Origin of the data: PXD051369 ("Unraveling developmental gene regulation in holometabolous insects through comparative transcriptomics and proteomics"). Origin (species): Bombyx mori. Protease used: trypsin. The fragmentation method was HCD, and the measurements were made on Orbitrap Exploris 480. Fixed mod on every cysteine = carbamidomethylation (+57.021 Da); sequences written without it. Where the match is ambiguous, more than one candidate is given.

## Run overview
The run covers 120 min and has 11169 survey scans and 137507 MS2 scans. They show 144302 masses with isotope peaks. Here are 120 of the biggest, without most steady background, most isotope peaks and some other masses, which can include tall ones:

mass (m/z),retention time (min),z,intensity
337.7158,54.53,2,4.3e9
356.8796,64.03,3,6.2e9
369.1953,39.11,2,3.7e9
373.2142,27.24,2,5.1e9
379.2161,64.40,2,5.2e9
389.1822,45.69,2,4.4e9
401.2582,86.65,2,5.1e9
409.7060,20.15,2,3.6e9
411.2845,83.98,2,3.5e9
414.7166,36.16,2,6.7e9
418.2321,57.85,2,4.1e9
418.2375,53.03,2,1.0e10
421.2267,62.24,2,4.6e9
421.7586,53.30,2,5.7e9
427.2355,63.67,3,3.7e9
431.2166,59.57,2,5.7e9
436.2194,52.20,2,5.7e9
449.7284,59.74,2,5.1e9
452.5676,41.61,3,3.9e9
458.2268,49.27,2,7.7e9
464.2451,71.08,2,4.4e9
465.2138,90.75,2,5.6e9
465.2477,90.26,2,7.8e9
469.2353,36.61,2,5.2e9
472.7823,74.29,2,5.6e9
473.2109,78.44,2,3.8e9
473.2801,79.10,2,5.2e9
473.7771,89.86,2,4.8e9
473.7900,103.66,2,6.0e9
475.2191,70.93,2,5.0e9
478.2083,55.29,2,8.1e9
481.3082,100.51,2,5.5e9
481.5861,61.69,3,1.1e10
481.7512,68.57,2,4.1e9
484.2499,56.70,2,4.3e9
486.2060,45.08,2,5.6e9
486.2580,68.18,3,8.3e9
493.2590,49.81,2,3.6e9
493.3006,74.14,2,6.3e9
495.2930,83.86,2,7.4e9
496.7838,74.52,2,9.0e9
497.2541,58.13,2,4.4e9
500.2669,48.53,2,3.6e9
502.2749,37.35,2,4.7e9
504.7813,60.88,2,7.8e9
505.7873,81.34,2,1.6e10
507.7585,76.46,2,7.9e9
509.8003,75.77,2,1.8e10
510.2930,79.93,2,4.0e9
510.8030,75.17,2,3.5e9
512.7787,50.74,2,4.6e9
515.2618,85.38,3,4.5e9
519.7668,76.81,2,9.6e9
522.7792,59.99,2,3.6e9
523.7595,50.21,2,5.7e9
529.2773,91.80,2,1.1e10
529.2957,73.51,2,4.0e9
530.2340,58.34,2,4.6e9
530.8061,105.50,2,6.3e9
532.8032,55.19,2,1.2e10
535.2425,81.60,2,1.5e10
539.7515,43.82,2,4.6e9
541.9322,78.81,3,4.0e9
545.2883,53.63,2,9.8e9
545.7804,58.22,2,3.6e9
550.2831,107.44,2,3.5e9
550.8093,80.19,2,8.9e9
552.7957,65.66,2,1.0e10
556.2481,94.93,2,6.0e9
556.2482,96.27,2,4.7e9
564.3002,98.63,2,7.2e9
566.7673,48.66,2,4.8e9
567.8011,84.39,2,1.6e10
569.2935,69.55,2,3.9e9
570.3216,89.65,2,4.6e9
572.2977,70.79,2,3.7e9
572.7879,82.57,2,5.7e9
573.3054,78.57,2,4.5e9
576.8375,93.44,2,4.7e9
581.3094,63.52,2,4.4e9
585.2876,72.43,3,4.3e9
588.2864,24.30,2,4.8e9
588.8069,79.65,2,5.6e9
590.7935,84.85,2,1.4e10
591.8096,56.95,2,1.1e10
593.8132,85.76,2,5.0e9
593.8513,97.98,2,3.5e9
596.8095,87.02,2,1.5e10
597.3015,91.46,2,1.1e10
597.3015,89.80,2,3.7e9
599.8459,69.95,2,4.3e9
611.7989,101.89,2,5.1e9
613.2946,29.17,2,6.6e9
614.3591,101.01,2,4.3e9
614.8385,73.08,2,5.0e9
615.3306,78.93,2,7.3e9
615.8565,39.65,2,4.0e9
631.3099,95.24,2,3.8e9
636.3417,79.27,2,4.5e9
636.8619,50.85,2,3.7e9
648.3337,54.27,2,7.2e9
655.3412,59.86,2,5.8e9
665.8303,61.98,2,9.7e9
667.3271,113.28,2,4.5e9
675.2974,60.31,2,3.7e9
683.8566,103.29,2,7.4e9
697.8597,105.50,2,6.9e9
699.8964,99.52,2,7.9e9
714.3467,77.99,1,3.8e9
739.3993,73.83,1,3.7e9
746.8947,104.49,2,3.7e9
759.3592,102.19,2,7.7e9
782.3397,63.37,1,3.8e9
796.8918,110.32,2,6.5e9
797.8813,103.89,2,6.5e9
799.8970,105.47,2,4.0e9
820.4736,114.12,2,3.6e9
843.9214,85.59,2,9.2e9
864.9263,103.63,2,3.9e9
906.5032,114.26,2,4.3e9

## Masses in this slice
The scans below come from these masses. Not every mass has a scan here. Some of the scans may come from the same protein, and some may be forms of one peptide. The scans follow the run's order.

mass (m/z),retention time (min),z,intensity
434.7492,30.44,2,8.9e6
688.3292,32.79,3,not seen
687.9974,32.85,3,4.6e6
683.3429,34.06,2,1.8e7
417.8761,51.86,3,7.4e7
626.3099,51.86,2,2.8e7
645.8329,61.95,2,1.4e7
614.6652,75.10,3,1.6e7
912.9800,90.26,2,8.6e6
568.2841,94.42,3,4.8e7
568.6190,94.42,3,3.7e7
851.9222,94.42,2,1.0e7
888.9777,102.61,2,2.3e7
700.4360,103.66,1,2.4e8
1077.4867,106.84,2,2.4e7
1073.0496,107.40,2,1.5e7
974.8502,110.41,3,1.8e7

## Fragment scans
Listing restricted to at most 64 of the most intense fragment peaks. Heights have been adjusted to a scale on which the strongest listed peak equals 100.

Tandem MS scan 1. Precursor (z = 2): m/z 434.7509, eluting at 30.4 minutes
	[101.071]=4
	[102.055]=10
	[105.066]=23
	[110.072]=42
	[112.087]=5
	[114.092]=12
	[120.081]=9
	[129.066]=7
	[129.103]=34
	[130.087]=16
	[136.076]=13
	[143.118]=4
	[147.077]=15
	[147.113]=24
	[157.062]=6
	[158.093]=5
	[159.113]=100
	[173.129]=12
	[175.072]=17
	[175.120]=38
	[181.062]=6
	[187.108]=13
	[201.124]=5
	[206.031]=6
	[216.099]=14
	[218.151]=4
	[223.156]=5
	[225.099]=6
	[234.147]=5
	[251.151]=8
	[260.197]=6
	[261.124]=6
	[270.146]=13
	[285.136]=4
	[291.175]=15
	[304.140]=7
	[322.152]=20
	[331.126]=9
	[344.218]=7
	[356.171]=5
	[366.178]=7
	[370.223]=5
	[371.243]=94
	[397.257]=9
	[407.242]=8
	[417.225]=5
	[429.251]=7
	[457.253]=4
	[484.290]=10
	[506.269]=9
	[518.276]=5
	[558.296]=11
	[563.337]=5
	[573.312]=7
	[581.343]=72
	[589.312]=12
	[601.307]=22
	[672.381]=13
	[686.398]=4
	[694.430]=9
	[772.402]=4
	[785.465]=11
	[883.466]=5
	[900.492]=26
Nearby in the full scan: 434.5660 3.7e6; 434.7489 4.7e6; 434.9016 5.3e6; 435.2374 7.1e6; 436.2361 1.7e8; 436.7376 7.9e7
Ranking: {"SSLPSHIK": "99%"}
What each peak is:
* 581.343 = y5+
* 110.072 = imm H
* 129.103 = y1-H2O+
* 147.113 = y1+
* 322.152 = int PSH
* 175.072 = b2+
* 130.087 = y1-NH3+
* 147.077 = a2+
* 291.175 = y5++
* 270.146 = b3-H2O+
* 484.290 = y4+
* 694.430 = y6+
* 397.257 = y3+
* 304.140 = int PSH-H2O
* 157.062 = b2-H2O+
* 260.197 = y2+
* 563.337 = y5-H2O+

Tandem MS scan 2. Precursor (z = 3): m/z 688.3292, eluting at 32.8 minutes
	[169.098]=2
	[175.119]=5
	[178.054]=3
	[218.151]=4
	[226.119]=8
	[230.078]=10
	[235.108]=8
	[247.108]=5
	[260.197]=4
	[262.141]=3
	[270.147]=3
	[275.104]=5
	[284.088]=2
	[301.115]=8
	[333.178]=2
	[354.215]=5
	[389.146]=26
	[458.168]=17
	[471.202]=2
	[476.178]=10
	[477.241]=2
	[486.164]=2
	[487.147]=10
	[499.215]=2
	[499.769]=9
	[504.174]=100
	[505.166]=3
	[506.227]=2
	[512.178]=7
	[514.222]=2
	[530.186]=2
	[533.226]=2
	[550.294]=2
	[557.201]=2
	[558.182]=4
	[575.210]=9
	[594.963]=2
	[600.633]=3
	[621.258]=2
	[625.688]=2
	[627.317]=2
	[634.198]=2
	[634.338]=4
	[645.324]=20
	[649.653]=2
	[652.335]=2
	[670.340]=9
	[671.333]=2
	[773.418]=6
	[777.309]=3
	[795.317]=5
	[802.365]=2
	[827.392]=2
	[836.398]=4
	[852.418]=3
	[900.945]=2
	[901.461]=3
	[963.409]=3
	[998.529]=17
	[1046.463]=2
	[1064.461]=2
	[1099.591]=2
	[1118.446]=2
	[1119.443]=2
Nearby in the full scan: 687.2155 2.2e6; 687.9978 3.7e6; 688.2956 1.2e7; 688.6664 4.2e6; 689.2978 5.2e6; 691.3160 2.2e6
Ranking: {"DFKDDSSPATPQKPASQDK isolated at M+1": "99%"}
What each peak is:
* 645.324 = y6+
* 998.529 = y9+
* 499.769 = y9++
* 235.108 = a2+
* 773.418 = y7+
* 354.215 = int PQK
* 795.317 = b7+
* 836.398 = y16++
* 634.338 = y12++
* 600.633 = y17+++
* 777.309 = b7-H2O+
* 963.409 = b9+
* 270.147 = int PAT
* 262.141 = y2+
* 649.653 = y18+++
* 550.294 = y10++
* 506.227 = b4+
* 827.392 = y16-H2O++
* 621.258 = b5+
* 1064.461 = b10+
* 627.317 = y6-H2O+
* 499.215 = int PASQD

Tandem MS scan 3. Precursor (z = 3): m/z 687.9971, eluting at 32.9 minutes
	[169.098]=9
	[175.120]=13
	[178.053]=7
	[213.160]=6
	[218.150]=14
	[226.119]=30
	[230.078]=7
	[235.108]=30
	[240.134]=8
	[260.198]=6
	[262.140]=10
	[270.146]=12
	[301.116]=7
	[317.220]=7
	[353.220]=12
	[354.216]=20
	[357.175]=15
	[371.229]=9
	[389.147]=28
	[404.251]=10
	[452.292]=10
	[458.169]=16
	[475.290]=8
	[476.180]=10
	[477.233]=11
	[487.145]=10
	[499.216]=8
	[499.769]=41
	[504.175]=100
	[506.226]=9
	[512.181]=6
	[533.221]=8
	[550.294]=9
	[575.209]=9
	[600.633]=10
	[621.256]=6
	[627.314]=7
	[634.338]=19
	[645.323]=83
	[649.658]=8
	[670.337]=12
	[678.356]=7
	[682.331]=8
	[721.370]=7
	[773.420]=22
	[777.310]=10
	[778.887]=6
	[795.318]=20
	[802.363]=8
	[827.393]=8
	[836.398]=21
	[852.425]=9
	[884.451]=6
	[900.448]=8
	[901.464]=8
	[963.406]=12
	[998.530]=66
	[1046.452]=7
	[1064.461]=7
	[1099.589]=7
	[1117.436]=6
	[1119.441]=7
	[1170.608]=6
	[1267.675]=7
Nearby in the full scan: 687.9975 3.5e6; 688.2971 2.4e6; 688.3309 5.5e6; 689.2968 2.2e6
Ranking: {"DFKDDSSPATPQKPASQDK": "99%"}
What each peak is:
* 645.323 = y6+
* 998.530 = y9+
* 499.769 = y9++
* 235.108 = a2+
* 226.119 = int PQ
* 773.420 = y7+
* 836.398 = y16++
* 354.216 = int PQK
* 795.318 = b7+
* 634.338 = y12++
* 963.406 = b9+
* 270.146 = int PAT
* 477.233 = y4+
* 777.310 = b7-H2O+
* 600.633 = y17+++
* 262.140 = y2+
* 169.098 = int PA
* 506.226 = b4+
* 550.294 = y10++
* 499.216 = int PASQD
* 900.448 = y17++
* 649.658 = y18+++
* 827.393 = y16-H2O++
* 1064.461 = b10+
* 1046.452 = b10-H2O+
* 627.314 = y6-H2O+
* 1099.589 = y10+
* 1267.675 = y12+
* 721.370 = y14++
* 884.451 = y8-NH3+
* 1170.608 = y11+
* 621.256 = b5+
* 778.887 = y15++

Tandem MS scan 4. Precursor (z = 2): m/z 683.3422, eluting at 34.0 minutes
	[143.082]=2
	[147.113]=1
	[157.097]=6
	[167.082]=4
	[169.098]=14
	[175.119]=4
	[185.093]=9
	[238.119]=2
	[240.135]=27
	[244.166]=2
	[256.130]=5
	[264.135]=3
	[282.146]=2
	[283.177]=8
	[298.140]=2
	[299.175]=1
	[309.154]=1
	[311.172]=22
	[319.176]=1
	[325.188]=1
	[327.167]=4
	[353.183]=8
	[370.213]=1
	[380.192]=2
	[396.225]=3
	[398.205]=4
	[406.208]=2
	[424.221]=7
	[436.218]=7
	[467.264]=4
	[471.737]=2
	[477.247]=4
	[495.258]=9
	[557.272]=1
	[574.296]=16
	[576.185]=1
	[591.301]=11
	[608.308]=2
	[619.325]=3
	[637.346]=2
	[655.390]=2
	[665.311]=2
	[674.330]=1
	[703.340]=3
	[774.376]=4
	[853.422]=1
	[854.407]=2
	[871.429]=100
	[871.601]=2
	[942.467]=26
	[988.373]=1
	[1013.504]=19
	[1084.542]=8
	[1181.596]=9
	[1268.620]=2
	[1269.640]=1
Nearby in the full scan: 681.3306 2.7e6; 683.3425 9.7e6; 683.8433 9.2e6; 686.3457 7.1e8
Ranking: {"PSPAAAPAEPASSGR": "99%"}
What each peak is:
* 871.429 = y9+
* 240.135 = int PAA
* 942.467 = y10+
* 311.172 = int PAAA
* 1013.504 = y11+
* 574.296 = y6+
* 169.098 = int PA
* 591.301 = y13++
* 495.258 = b6+
* 1181.596 = y13+
* 185.093 = b2+
* 1084.542 = y12+
* 353.183 = b4+
* 424.221 = b5+
* 436.218 = y9++
* 157.097 = a2+
* 256.130 = int SPA
* 774.376 = y8+
* 327.167 = int SPAA
* 167.082 = b2-H2O+
* 477.247 = y5+
* 467.264 = a6+
* 175.119 = y1+
* 264.135 = b3-H2O+
* 703.340 = y7+
* 396.225 = a5+
* 406.208 = y4+
* 1268.620 = y14+
* 282.146 = b3+
* 471.737 = y10++
* 238.119 = int SPA-H2O
* 854.407 = y9-NH3+
* 298.140 = int PAE
* 143.082 = int AA
* 325.188 = a4+
* 557.272 = y6-NH3+
* 853.422 = y9-H2O+
* 319.176 = y3+

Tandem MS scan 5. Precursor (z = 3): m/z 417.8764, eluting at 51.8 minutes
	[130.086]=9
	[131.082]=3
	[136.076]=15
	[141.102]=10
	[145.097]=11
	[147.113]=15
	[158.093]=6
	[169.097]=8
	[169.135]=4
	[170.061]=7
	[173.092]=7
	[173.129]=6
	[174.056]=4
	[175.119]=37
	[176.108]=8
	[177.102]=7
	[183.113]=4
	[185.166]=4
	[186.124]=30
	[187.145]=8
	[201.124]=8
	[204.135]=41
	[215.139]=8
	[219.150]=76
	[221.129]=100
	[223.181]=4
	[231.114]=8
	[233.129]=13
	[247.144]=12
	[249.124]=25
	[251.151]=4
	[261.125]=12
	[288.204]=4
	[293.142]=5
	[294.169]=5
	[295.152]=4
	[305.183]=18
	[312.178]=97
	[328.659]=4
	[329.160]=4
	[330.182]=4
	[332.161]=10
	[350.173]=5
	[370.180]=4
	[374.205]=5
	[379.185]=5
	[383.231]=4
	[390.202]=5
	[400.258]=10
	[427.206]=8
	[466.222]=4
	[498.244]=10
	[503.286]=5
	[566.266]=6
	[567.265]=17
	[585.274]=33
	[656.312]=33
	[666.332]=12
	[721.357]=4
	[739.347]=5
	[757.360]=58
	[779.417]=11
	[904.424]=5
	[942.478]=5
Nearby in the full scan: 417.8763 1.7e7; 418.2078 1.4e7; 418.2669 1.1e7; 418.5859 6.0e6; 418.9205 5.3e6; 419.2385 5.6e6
Ranking: {"FVTFTASADHR": "99%"}
What each peak is:
* 221.129 = int TF-CO
* 312.178 = y2+
* 219.150 = a2+
* 757.360 = y7+
* 175.119 = y1+
* 656.312 = y6+
* 585.274 = y5+
* 249.124 = int TF
* 567.265 = y5-H2O+
* 247.144 = b2+
* 145.097 = int TA-CO
* 498.244 = y4+
* 332.161 = int TFT-H2O
* 231.114 = int TF-H2O
* 427.206 = y3+
* 201.124 = int VT
* 173.092 = int TA
* 158.093 = y1-NH3+
* 173.129 = int VT-CO
* 739.347 = y7-H2O+
* 904.424 = y8+
* 379.185 = y7++
* 350.173 = int TFT
* 294.169 = y2-H2O+
* 293.142 = y5++
* 370.180 = y7-H2O++
* 183.113 = int VT-H2O
* 330.182 = b3-H2O+
* 328.659 = y6++
* 295.152 = y2-NH3+

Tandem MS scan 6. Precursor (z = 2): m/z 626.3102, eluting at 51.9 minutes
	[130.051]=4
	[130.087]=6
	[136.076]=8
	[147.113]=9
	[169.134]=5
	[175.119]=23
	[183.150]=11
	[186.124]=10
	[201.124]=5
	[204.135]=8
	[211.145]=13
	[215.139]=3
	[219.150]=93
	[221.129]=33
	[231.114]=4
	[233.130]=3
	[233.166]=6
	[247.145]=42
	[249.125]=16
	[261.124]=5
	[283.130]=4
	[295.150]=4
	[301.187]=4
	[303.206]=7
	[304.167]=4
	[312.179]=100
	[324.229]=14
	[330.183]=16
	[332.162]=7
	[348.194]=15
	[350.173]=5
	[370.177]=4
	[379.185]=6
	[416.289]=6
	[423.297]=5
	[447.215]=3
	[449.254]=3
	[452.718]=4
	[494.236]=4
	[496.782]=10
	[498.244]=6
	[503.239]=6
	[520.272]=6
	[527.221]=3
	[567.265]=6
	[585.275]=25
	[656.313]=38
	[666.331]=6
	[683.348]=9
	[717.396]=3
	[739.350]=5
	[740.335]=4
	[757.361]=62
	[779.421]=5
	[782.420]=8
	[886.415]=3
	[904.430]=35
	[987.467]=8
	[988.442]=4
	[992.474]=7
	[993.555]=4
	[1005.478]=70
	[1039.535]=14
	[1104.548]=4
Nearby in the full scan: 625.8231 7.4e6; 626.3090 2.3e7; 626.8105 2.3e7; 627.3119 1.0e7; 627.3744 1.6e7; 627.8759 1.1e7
Same neutral mass as scan 5, at another charge and at about the same time. Shared peaks include that scan's y1+, y2+, y4+, y5+, y6+, y7+, y7++ and y8+.
Ranking: {"FVTFTASADHR": "99%"}
What each peak is:
* 312.179 = y2+
* 219.150 = a2+
* 1005.478 = y9+
* 757.361 = y7+
* 247.145 = b2+
* 656.313 = y6+
* 904.430 = y8+
* 221.129 = int TF-CO
* 585.275 = y5+
* 175.119 = y1+
* 330.183 = b3-H2O+
* 249.125 = int TF
* 348.194 = b3+
* 987.467 = y9-H2O+
* 332.162 = int TFT-H2O
* 567.265 = y5-H2O+
* 379.185 = y7++
* 498.244 = y4+
* 503.239 = y9++
* 201.124 = int VT
* 739.350 = y7-H2O+
* 350.173 = int TFT
* 988.442 = y9-NH3+
* 370.177 = y7-H2O++
* 1104.548 = y10+
* 295.150 = y2-NH3+
* 231.114 = int TF-H2O
* 740.335 = y7-NH3+
* 452.718 = y8++
* 494.236 = y9-H2O++
* 886.415 = y8-H2O+

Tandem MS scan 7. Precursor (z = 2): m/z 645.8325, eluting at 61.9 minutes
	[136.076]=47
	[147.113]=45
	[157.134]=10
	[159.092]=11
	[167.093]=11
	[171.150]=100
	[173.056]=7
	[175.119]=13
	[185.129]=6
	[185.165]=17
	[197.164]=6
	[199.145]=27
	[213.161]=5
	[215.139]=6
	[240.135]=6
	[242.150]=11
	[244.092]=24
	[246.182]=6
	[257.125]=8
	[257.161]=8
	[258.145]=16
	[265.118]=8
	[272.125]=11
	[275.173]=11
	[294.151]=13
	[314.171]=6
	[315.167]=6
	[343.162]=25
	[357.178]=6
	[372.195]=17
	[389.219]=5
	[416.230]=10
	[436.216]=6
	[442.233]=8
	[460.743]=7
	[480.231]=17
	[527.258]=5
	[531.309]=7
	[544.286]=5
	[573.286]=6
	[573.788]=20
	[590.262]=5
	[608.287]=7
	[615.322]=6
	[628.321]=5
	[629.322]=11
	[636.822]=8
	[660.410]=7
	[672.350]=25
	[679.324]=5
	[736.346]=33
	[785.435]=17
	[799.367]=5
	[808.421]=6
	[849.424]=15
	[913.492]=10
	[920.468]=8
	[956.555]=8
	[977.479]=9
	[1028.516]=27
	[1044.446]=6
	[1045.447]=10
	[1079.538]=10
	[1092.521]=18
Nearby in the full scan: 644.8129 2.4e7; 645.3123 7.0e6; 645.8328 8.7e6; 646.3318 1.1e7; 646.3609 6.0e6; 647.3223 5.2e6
Ranking: {"VVDGAIGAQWM[+15.9949]K": "99%"}
What each peak is:
* 171.150 = a2+
* 147.113 = y1+
* 736.346 = y6+
* 199.145 = b2+
* 1028.516 = y10-CH4SO+
* 672.350 = y6-CH4SO+
* 343.162 = int VDGA
* 244.092 = int DGA
* 1092.521 = y10+
* 480.231 = y3+
* 785.435 = y7-CH4SO+
* 849.424 = y7+
* 294.151 = y2+
* 242.150 = int GAI
* 159.092 = imm W
* 272.125 = int VDG
* 913.492 = y9-CH4SO+
* 416.230 = y3-CH4SO+
* 977.479 = y9+
* 257.125 = int GAQ
* 636.822 = prec-H2O++
* 442.233 = b5+
* 920.468 = y8+
* 460.743 = y8++
* 608.287 = y4+
* 314.171 = b3+
* 357.178 = int DGAI
* 615.322 = y5-CH4SO+
* 679.324 = y5+
* 544.286 = y4-CH4SO+

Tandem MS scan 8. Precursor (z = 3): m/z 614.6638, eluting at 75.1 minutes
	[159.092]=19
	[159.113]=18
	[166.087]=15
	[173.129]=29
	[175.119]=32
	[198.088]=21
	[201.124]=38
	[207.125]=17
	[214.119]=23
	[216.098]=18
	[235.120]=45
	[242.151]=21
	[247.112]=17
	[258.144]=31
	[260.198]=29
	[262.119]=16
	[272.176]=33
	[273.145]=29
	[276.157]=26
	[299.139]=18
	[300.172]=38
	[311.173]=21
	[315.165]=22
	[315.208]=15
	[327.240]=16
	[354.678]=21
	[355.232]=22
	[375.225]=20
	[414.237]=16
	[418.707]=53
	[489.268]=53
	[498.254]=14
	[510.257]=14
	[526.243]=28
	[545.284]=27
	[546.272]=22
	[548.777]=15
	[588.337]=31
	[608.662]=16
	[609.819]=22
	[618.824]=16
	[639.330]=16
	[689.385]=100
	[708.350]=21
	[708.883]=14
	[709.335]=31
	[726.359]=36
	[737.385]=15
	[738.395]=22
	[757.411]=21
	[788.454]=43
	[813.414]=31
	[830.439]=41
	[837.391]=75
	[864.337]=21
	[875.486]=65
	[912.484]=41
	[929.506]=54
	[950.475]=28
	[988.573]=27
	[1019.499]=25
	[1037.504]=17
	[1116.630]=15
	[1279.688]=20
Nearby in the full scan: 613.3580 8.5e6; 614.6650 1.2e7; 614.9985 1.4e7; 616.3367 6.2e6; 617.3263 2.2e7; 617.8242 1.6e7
Ranking: {"QSIPHYQLSVTVNVEK": "99%"}
What each peak is:
* 689.385 = y6+
* 837.391 = b7-NH3+
* 875.486 = y8+
* 489.268 = y4+
* 418.707 = b7-H2O++
* 235.120 = int PH
* 788.454 = y7+
* 201.124 = int SI
* 726.359 = b6+
* 588.337 = y5+
* 709.335 = b6-NH3+
* 258.144 = y2-H2O+
* 173.129 = int SI-CO
* 273.145 = b5-H2O++
* 950.475 = b8-NH3+
* 526.243 = int PHYQ
* 988.573 = y9+
* 545.284 = b5-H2O+
* 276.157 = y2+
* 214.119 = int VN
* 315.165 = int TVN
* 546.272 = b5-NH3+
* 311.173 = b3-H2O+
* 757.411 = y13++
* 242.151 = int QL
* 708.350 = b6-H2O+
* 198.088 = b2-H2O+
* 354.678 = b6-H2O++
* 375.225 = y3+
* 1279.688 = y11+
* 216.098 = b2+
* 1037.504 = b9-NH3+
* 207.125 = int PH-CO
* 414.237 = int VTVN
* 618.824 = b11-H2O++
* 608.662 = prec-H2O+++
* 639.330 = int PHYQL
* 1116.630 = y10+
* 708.883 = y12++

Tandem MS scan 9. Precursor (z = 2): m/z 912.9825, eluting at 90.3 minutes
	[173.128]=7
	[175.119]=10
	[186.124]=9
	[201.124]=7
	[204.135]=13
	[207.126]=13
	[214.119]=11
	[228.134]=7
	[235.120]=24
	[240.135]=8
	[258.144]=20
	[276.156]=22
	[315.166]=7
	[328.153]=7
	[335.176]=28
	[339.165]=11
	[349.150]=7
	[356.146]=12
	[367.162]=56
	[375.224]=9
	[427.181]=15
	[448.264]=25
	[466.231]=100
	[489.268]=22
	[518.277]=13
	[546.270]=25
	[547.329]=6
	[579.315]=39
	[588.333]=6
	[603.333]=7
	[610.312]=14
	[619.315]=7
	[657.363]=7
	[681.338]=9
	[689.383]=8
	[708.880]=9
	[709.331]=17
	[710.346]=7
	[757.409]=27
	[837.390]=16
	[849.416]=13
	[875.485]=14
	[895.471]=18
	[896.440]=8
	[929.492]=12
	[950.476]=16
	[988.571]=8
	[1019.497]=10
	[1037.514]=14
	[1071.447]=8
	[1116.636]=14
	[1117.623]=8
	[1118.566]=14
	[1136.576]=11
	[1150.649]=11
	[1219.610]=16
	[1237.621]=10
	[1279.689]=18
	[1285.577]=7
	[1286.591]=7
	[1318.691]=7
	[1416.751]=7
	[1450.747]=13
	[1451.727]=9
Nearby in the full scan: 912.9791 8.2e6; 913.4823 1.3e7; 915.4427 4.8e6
Compared with scan 8, this peptide measures about 17.02 Da lighter. The peaks in common include scan 8's y5+, y6+, y8+, y9+, y10+, y11+, y12++ and y13++. Moved by the same mass: scan 8's b6+ to 709.331.
Ranking: {"[-17.0265]-QSIPHYQLSVTVNVEK": "99%"}
What each peak is:
* 757.409 = y13++
* 546.270 = b5+
* 489.268 = y4+
* 276.156 = y2+
* 258.144 = y2-H2O+
* 1279.689 = y11+
* 709.331 = b6+
* 837.390 = b7+
* 1219.610 = b11-H2O+
* 950.476 = b8+
* 1118.566 = b10-H2O+
* 610.312 = b11-H2O++
* 875.485 = y8+
* 1037.514 = b9+
* 1116.636 = y10+
* 518.277 = a5+
* 1450.747 = b13+
* 1136.576 = b10+
* 1237.621 = b11+
* 1019.497 = b9-H2O+
* 708.880 = y12++
* 681.338 = a6+
* 375.224 = y3+
* 988.571 = y9+
* 689.383 = y6+
* 1318.691 = b12-H2O+
* 619.315 = b11++
* 1416.751 = y12+
* 315.166 = int TVN
* 588.333 = y5+

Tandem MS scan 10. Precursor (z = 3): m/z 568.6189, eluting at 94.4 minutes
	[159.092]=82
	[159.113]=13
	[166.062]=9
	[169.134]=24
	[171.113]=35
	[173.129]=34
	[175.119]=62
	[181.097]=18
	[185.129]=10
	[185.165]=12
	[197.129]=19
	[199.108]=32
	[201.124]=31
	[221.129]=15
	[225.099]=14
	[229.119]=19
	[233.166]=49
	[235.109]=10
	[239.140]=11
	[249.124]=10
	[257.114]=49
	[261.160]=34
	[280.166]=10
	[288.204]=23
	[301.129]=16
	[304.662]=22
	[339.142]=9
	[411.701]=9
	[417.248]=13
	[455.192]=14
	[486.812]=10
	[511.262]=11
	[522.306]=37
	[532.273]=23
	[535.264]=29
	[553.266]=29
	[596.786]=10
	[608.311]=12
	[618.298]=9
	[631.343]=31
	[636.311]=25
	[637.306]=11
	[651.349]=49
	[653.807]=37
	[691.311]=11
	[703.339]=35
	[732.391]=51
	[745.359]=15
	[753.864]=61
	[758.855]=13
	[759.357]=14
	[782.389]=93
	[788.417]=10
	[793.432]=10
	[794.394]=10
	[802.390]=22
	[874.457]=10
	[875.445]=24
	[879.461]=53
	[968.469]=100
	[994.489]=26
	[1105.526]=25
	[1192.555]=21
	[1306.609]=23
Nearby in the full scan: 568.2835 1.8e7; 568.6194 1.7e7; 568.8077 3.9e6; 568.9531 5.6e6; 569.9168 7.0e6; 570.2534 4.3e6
Ranking: {"VPTVNSHWMESFIR isolated at M+1": "99%"}
What each peak is:
* 968.469 = y7+
* 782.389 = y6+
* 159.092 = imm W
* 175.119 = y1+
* 753.864 = y12++
* 233.166 = int FI-CO
* 651.349 = y5+
* 522.306 = y4+
* 653.807 = y10++
* 171.113 = int PT-CO
* 703.339 = y11++
* 261.160 = int FI
* 173.129 = int TV-CO
* 199.108 = int PT
* 201.124 = int TV
* 553.266 = y8++
* 535.264 = y13+++
* 1105.526 = y8+
* 636.311 = int PTVNSH
* 169.134 = a2+
* 1306.609 = y10+
* 288.204 = y2+
* 802.390 = y13++
* 1192.555 = y9+
* 197.129 = b2+
* 181.097 = int PT-H2O
* 225.099 = int SH
* 235.109 = int SF
* 596.786 = y9++
* 280.166 = b3-H2O+
* 339.142 = int NSH

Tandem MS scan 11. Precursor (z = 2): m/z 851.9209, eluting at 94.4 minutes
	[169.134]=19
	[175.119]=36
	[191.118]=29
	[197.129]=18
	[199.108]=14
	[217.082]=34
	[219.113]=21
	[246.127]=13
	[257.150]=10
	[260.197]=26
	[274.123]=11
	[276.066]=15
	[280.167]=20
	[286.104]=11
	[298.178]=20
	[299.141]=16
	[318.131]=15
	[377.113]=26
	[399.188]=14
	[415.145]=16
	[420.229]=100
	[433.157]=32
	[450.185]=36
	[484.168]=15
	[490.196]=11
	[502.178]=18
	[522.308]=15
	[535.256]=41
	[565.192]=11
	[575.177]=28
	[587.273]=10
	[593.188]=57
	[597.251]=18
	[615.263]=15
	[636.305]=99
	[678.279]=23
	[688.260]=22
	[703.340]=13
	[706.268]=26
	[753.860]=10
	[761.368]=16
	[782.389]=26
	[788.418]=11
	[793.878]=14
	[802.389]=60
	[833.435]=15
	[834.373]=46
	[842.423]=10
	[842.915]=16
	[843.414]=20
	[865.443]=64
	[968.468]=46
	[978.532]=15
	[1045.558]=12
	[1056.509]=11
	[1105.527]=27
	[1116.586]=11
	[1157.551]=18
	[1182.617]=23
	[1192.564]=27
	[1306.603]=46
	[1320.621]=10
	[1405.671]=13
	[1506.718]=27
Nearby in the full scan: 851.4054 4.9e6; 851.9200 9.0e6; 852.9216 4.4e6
Ranking: {"VPTVNSHWMESFIR": "99%"}
What each peak is:
* 802.389 = y13++
* 1306.603 = y10+
* 968.468 = y7+
* 175.119 = y1+
* 1105.527 = y8+
* 1506.718 = y12+
* 1192.564 = y9+
* 782.389 = y6+
* 843.414 = prec-NH3++
* 280.167 = b3-H2O+
* 298.178 = b3+
* 169.134 = a2+
* 197.129 = b2+
* 842.915 = prec-H2O++
* 522.308 = y4+
* 793.878 = y13-NH3++
* 703.340 = y11++
* 1405.671 = y11+
* 753.860 = y12++

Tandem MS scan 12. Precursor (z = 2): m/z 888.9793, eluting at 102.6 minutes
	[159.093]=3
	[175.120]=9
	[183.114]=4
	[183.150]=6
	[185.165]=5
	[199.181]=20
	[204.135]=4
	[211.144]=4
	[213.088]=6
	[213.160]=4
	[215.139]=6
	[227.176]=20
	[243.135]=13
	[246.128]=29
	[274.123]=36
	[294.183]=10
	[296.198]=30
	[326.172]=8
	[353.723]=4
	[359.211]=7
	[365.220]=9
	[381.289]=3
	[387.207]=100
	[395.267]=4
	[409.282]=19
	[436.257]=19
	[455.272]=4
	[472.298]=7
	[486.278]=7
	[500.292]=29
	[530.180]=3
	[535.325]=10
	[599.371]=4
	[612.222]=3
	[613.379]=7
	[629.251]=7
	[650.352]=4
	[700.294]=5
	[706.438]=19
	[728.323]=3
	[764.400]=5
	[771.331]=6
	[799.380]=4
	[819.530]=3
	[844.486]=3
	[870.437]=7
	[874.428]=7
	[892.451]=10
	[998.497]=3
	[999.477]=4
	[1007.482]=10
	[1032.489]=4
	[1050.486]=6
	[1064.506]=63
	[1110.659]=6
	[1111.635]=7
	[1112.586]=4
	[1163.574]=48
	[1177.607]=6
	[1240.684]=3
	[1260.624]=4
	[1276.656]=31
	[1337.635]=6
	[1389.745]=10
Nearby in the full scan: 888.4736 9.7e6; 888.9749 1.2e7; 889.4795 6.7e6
Ranking: {"LLCIIVGDQNDVAAFK isolated at M+1": "99%"}
What each peak is:
* 387.207 = b3+
* 1064.506 = y10+
* 1163.574 = y11+
* 274.123 = int LC
* 1276.656 = y12+
* 246.128 = int LC-CO
* 500.292 = b4+
* 227.176 = b2+
* 199.181 = a2+
* 436.257 = y4+
* 892.451 = y8+
* 294.183 = y2+
* 535.325 = y5+
* 1389.745 = y13+
* 1007.482 = y9+
* 365.220 = y3+
* 472.298 = a4+
* 486.278 = int CIIV
* 359.211 = a3+
* 613.379 = b5+
* 764.400 = y7+
* 185.165 = int IV-CO
* 213.160 = int IV
* 650.352 = y6+

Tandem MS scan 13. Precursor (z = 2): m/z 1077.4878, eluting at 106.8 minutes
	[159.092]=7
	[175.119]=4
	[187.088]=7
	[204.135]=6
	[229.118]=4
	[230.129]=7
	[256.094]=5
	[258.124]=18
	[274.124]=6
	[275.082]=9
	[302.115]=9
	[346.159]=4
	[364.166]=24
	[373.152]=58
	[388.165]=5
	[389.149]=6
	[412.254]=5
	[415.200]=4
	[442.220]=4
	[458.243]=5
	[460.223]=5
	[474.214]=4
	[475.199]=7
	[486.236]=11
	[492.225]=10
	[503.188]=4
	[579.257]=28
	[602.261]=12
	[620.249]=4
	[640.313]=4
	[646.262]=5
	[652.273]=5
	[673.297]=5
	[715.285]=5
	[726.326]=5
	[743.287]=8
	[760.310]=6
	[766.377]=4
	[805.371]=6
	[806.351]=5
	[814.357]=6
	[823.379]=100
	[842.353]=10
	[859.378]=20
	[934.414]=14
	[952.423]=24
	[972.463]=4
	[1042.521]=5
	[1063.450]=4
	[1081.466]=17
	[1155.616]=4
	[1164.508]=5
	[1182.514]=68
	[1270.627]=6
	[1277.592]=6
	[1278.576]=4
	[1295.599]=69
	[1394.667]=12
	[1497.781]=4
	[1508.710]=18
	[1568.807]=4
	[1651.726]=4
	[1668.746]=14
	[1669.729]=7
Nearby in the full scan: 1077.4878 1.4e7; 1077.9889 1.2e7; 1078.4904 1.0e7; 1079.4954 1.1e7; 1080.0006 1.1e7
Ranking: {"AWDLCNVITEEPFSQCGK": "75%"}
What each peak is:
* 823.379 = y7+
* 1295.599 = y11+
* 1182.514 = y10+
* 373.152 = b3+
* 579.257 = y5+
* 952.423 = y8+
* 364.166 = y3+
* 859.378 = b7+
* 258.124 = b2+
* 1508.710 = y13+
* 1081.466 = y9+
* 934.414 = y8-H2O+
* 1668.746 = y14+
* 1394.667 = y12+
* 486.236 = b4+
* 492.225 = y4+
* 842.353 = b7-NH3+
* 275.082 = int CN
* 302.115 = int WD
* 743.287 = b6-NH3+
* 230.129 = a2+
* 475.199 = y4-NH3+
* 159.092 = imm W
* 760.310 = b6+
* 204.135 = y2+
* 1277.592 = y11-H2O+
* 805.371 = y7-H2O+
* 389.149 = int DLC
* 274.124 = int LC
* 726.326 = y6+
* 806.351 = y7-NH3+
* 460.223 = int PFSQ
* 1164.508 = y10-H2O+
* 646.262 = b5+
* 388.165 = int LCN
* 458.243 = a4+
* 972.463 = b8+
* 474.214 = y4-H2O+
* 415.200 = int WDL
* 1063.450 = y9-H2O+
* 620.249 = int PFSQC
* 229.118 = int DL
* 1278.576 = y11-NH3+
* 1651.726 = y14-NH3+

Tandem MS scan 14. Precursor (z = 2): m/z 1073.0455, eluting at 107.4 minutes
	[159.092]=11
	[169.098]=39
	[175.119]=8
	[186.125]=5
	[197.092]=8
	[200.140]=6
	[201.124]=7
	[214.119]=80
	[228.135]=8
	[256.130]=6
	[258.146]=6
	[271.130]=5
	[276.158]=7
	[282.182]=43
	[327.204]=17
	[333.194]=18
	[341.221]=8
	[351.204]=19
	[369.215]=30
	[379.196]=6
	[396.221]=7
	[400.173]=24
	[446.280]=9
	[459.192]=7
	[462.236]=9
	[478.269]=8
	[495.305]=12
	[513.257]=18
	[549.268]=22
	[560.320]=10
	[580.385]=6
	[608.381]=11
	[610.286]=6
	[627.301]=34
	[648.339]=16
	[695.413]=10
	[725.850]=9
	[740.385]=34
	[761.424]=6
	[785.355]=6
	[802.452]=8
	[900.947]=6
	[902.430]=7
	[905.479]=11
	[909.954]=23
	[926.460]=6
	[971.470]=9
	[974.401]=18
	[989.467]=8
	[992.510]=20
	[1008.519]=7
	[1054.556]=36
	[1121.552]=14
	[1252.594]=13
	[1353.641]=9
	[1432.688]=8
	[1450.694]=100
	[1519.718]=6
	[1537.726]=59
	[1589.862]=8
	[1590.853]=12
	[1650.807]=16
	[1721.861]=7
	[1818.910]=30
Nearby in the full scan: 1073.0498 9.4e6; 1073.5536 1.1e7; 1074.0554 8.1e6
Ranking: {"VNLPALSPTMESGSIVSWEK": "99%"}
What each peak is:
* 1450.694 = y13+
* 214.119 = b2+
* 1537.726 = y14+
* 282.182 = int LPA
* 169.098 = int PA
* 1818.910 = y17+
* 369.215 = int PALS
* 909.954 = y17++
* 549.268 = y4+
* 992.510 = y9+
* 327.204 = b3+
* 648.339 = y5+
* 1650.807 = y15+
* 1121.552 = y10+
* 1252.594 = y11+
* 905.479 = y8+
* 159.092 = imm W
* 608.381 = b6+
* 695.413 = b7+
* 725.850 = y13++
* 1353.641 = y12+
* 462.236 = y3+
* 1432.688 = y13-H2O+
* 228.135 = int NL
* 197.092 = b2-NH3+
* 478.269 = b5-NH3+
* 1721.861 = y16+
* 201.124 = int LS
* 276.158 = y2+
* 459.192 = int PTME
* 761.424 = y6+
* 900.947 = y17-H2O++
* 258.146 = y2-H2O+
* 1519.718 = y14-H2O+
* 200.140 = int NL-CO
* 580.385 = a6+
* 186.125 = a2+

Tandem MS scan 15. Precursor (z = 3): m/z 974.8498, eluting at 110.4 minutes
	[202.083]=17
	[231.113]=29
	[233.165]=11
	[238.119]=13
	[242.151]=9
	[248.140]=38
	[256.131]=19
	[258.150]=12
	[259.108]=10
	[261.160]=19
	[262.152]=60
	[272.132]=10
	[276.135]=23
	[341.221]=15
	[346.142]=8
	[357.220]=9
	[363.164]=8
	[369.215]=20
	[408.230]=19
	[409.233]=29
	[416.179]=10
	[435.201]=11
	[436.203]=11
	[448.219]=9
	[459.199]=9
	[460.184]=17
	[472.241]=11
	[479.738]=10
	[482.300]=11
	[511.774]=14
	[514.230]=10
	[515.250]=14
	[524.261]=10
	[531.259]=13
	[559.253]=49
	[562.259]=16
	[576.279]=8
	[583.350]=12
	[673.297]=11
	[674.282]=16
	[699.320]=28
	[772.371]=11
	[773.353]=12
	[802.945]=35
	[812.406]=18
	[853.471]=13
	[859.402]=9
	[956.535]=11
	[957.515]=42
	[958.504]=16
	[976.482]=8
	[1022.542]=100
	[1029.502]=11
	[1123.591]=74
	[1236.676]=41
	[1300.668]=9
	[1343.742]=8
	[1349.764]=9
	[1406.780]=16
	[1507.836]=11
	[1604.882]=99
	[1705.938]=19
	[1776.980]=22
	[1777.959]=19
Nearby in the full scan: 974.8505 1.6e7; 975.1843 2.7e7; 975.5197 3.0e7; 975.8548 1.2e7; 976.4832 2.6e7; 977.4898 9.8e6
Ranking: {"QFSNVDVSVAVATPTGLITPILHNADSR": "99%"}
What each peak is:
* 1022.542 = y9+
* 1604.882 = y15+
* 1123.591 = y10+
* 262.152 = y2+
* 559.253 = b5-NH3+
* 1236.676 = y11+
* 248.140 = a2+
* 802.945 = y15++
* 699.320 = y6+
* 276.135 = b2+
* 1776.980 = y17+
* 369.215 = int VATP
* 1705.938 = y16+
* 256.131 = int PTG
* 812.406 = y7+
* 460.184 = b4-NH3+
* 202.083 = int SN
* 562.259 = y5+
* 1406.780 = y13+
* 674.282 = b6-NH3+
* 341.221 = int VAVA
* 511.774 = y9++
* 853.471 = y16++
* 238.119 = int PTG-H2O
* 583.350 = int PTGLIT
* 773.353 = b7-NH3+
* 673.297 = b6-H2O+
* 772.371 = b7-H2O+
* 1029.502 = b10-H2O+
* 1507.836 = y14+
* 482.300 = int PTGLI
* 416.179 = int SNVD
* 259.108 = b2-NH3+
* 859.402 = b8-H2O+
* 1300.668 = b13-H2O+
* 1349.764 = y12+
* 242.151 = int AVA
* 459.199 = b4-H2O+
* 448.219 = y4+
* 576.279 = b5+
* 363.164 = b3+
* 976.482 = b9+
* 346.142 = b3-NH3+

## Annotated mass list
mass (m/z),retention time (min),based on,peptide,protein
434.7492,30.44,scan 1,SSLPSHIK,dihydrolipoyllysine-residue acetyltransferase (A0A8R2DPL8)
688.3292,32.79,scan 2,DFKDDSSPATPQKPASQDK isolated at M+1,dihydrolipoyllysine-residue acetyltransferase (A0A8R2DPL8)
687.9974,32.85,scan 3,DFKDDSSPATPQKPASQDK,dihydrolipoyllysine-residue acetyltransferase (A0A8R2DPL8)
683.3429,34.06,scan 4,PSPAAAPAEPASSGR,dihydrolipoyllysine-residue acetyltransferase (A0A8R2DPL8)
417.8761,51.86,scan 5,FVTFTASADHR,dihydrolipoyllysine-residue acetyltransferase (A0A8R2DPL8)
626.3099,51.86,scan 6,FVTFTASADHR,dihydrolipoyllysine-residue acetyltransferase (A0A8R2DPL8)
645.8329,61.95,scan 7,VVDGAIGAQWM[+15.9949]K,dihydrolipoyllysine-residue acetyltransferase (A0A8R2DPL8)
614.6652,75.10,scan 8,QSIPHYQLSVTVNVEK,dihydrolipoyllysine-residue acetyltransferase (A0A8R2DPL8)
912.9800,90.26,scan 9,[-17.0265]-QSIPHYQLSVTVNVEK,dihydrolipoyllysine-residue acetyltransferase (A0A8R2DPL8)
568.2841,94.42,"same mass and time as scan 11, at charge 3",VPTVNSHWMESFIR,dihydrolipoyllysine-residue acetyltransferase (A0A8R2DPL8)
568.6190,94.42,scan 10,VPTVNSHWMESFIR isolated at M+1,dihydrolipoyllysine-residue acetyltransferase (A0A8R2DPL8)
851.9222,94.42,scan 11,VPTVNSHWMESFIR,dihydrolipoyllysine-residue acetyltransferase (A0A8R2DPL8)
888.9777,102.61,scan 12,LLCIIVGDQNDVAAFK isolated at M+1,dihydrolipoyllysine-residue acetyltransferase (A0A8R2DPL8)
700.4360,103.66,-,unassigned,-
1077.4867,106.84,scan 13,AWDLCNVITEEPFSQCGK (uncertain),-
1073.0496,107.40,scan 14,VNLPALSPTMESGSIVSWEK,dihydrolipoyllysine-residue acetyltransferase (A0A8R2DPL8)
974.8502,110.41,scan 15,QFSNVDVSVAVATPTGLITPILHNADSR,dihydrolipoyllysine-residue acetyltransferase (A0A8R2DPL8)

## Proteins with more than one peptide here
- Scans 1, 2, 3, 4, 5, 6, 7, 8, 9, 10, 11, 12, 14 and 15: 10 peptides of dihydrolipoyllysine-residue acetyltransferase (A0A8R2DPL8). These scans cover residues 64-91, 140-174, 200-214, 297-312, 350-391 and 471-493 of its 507 residues.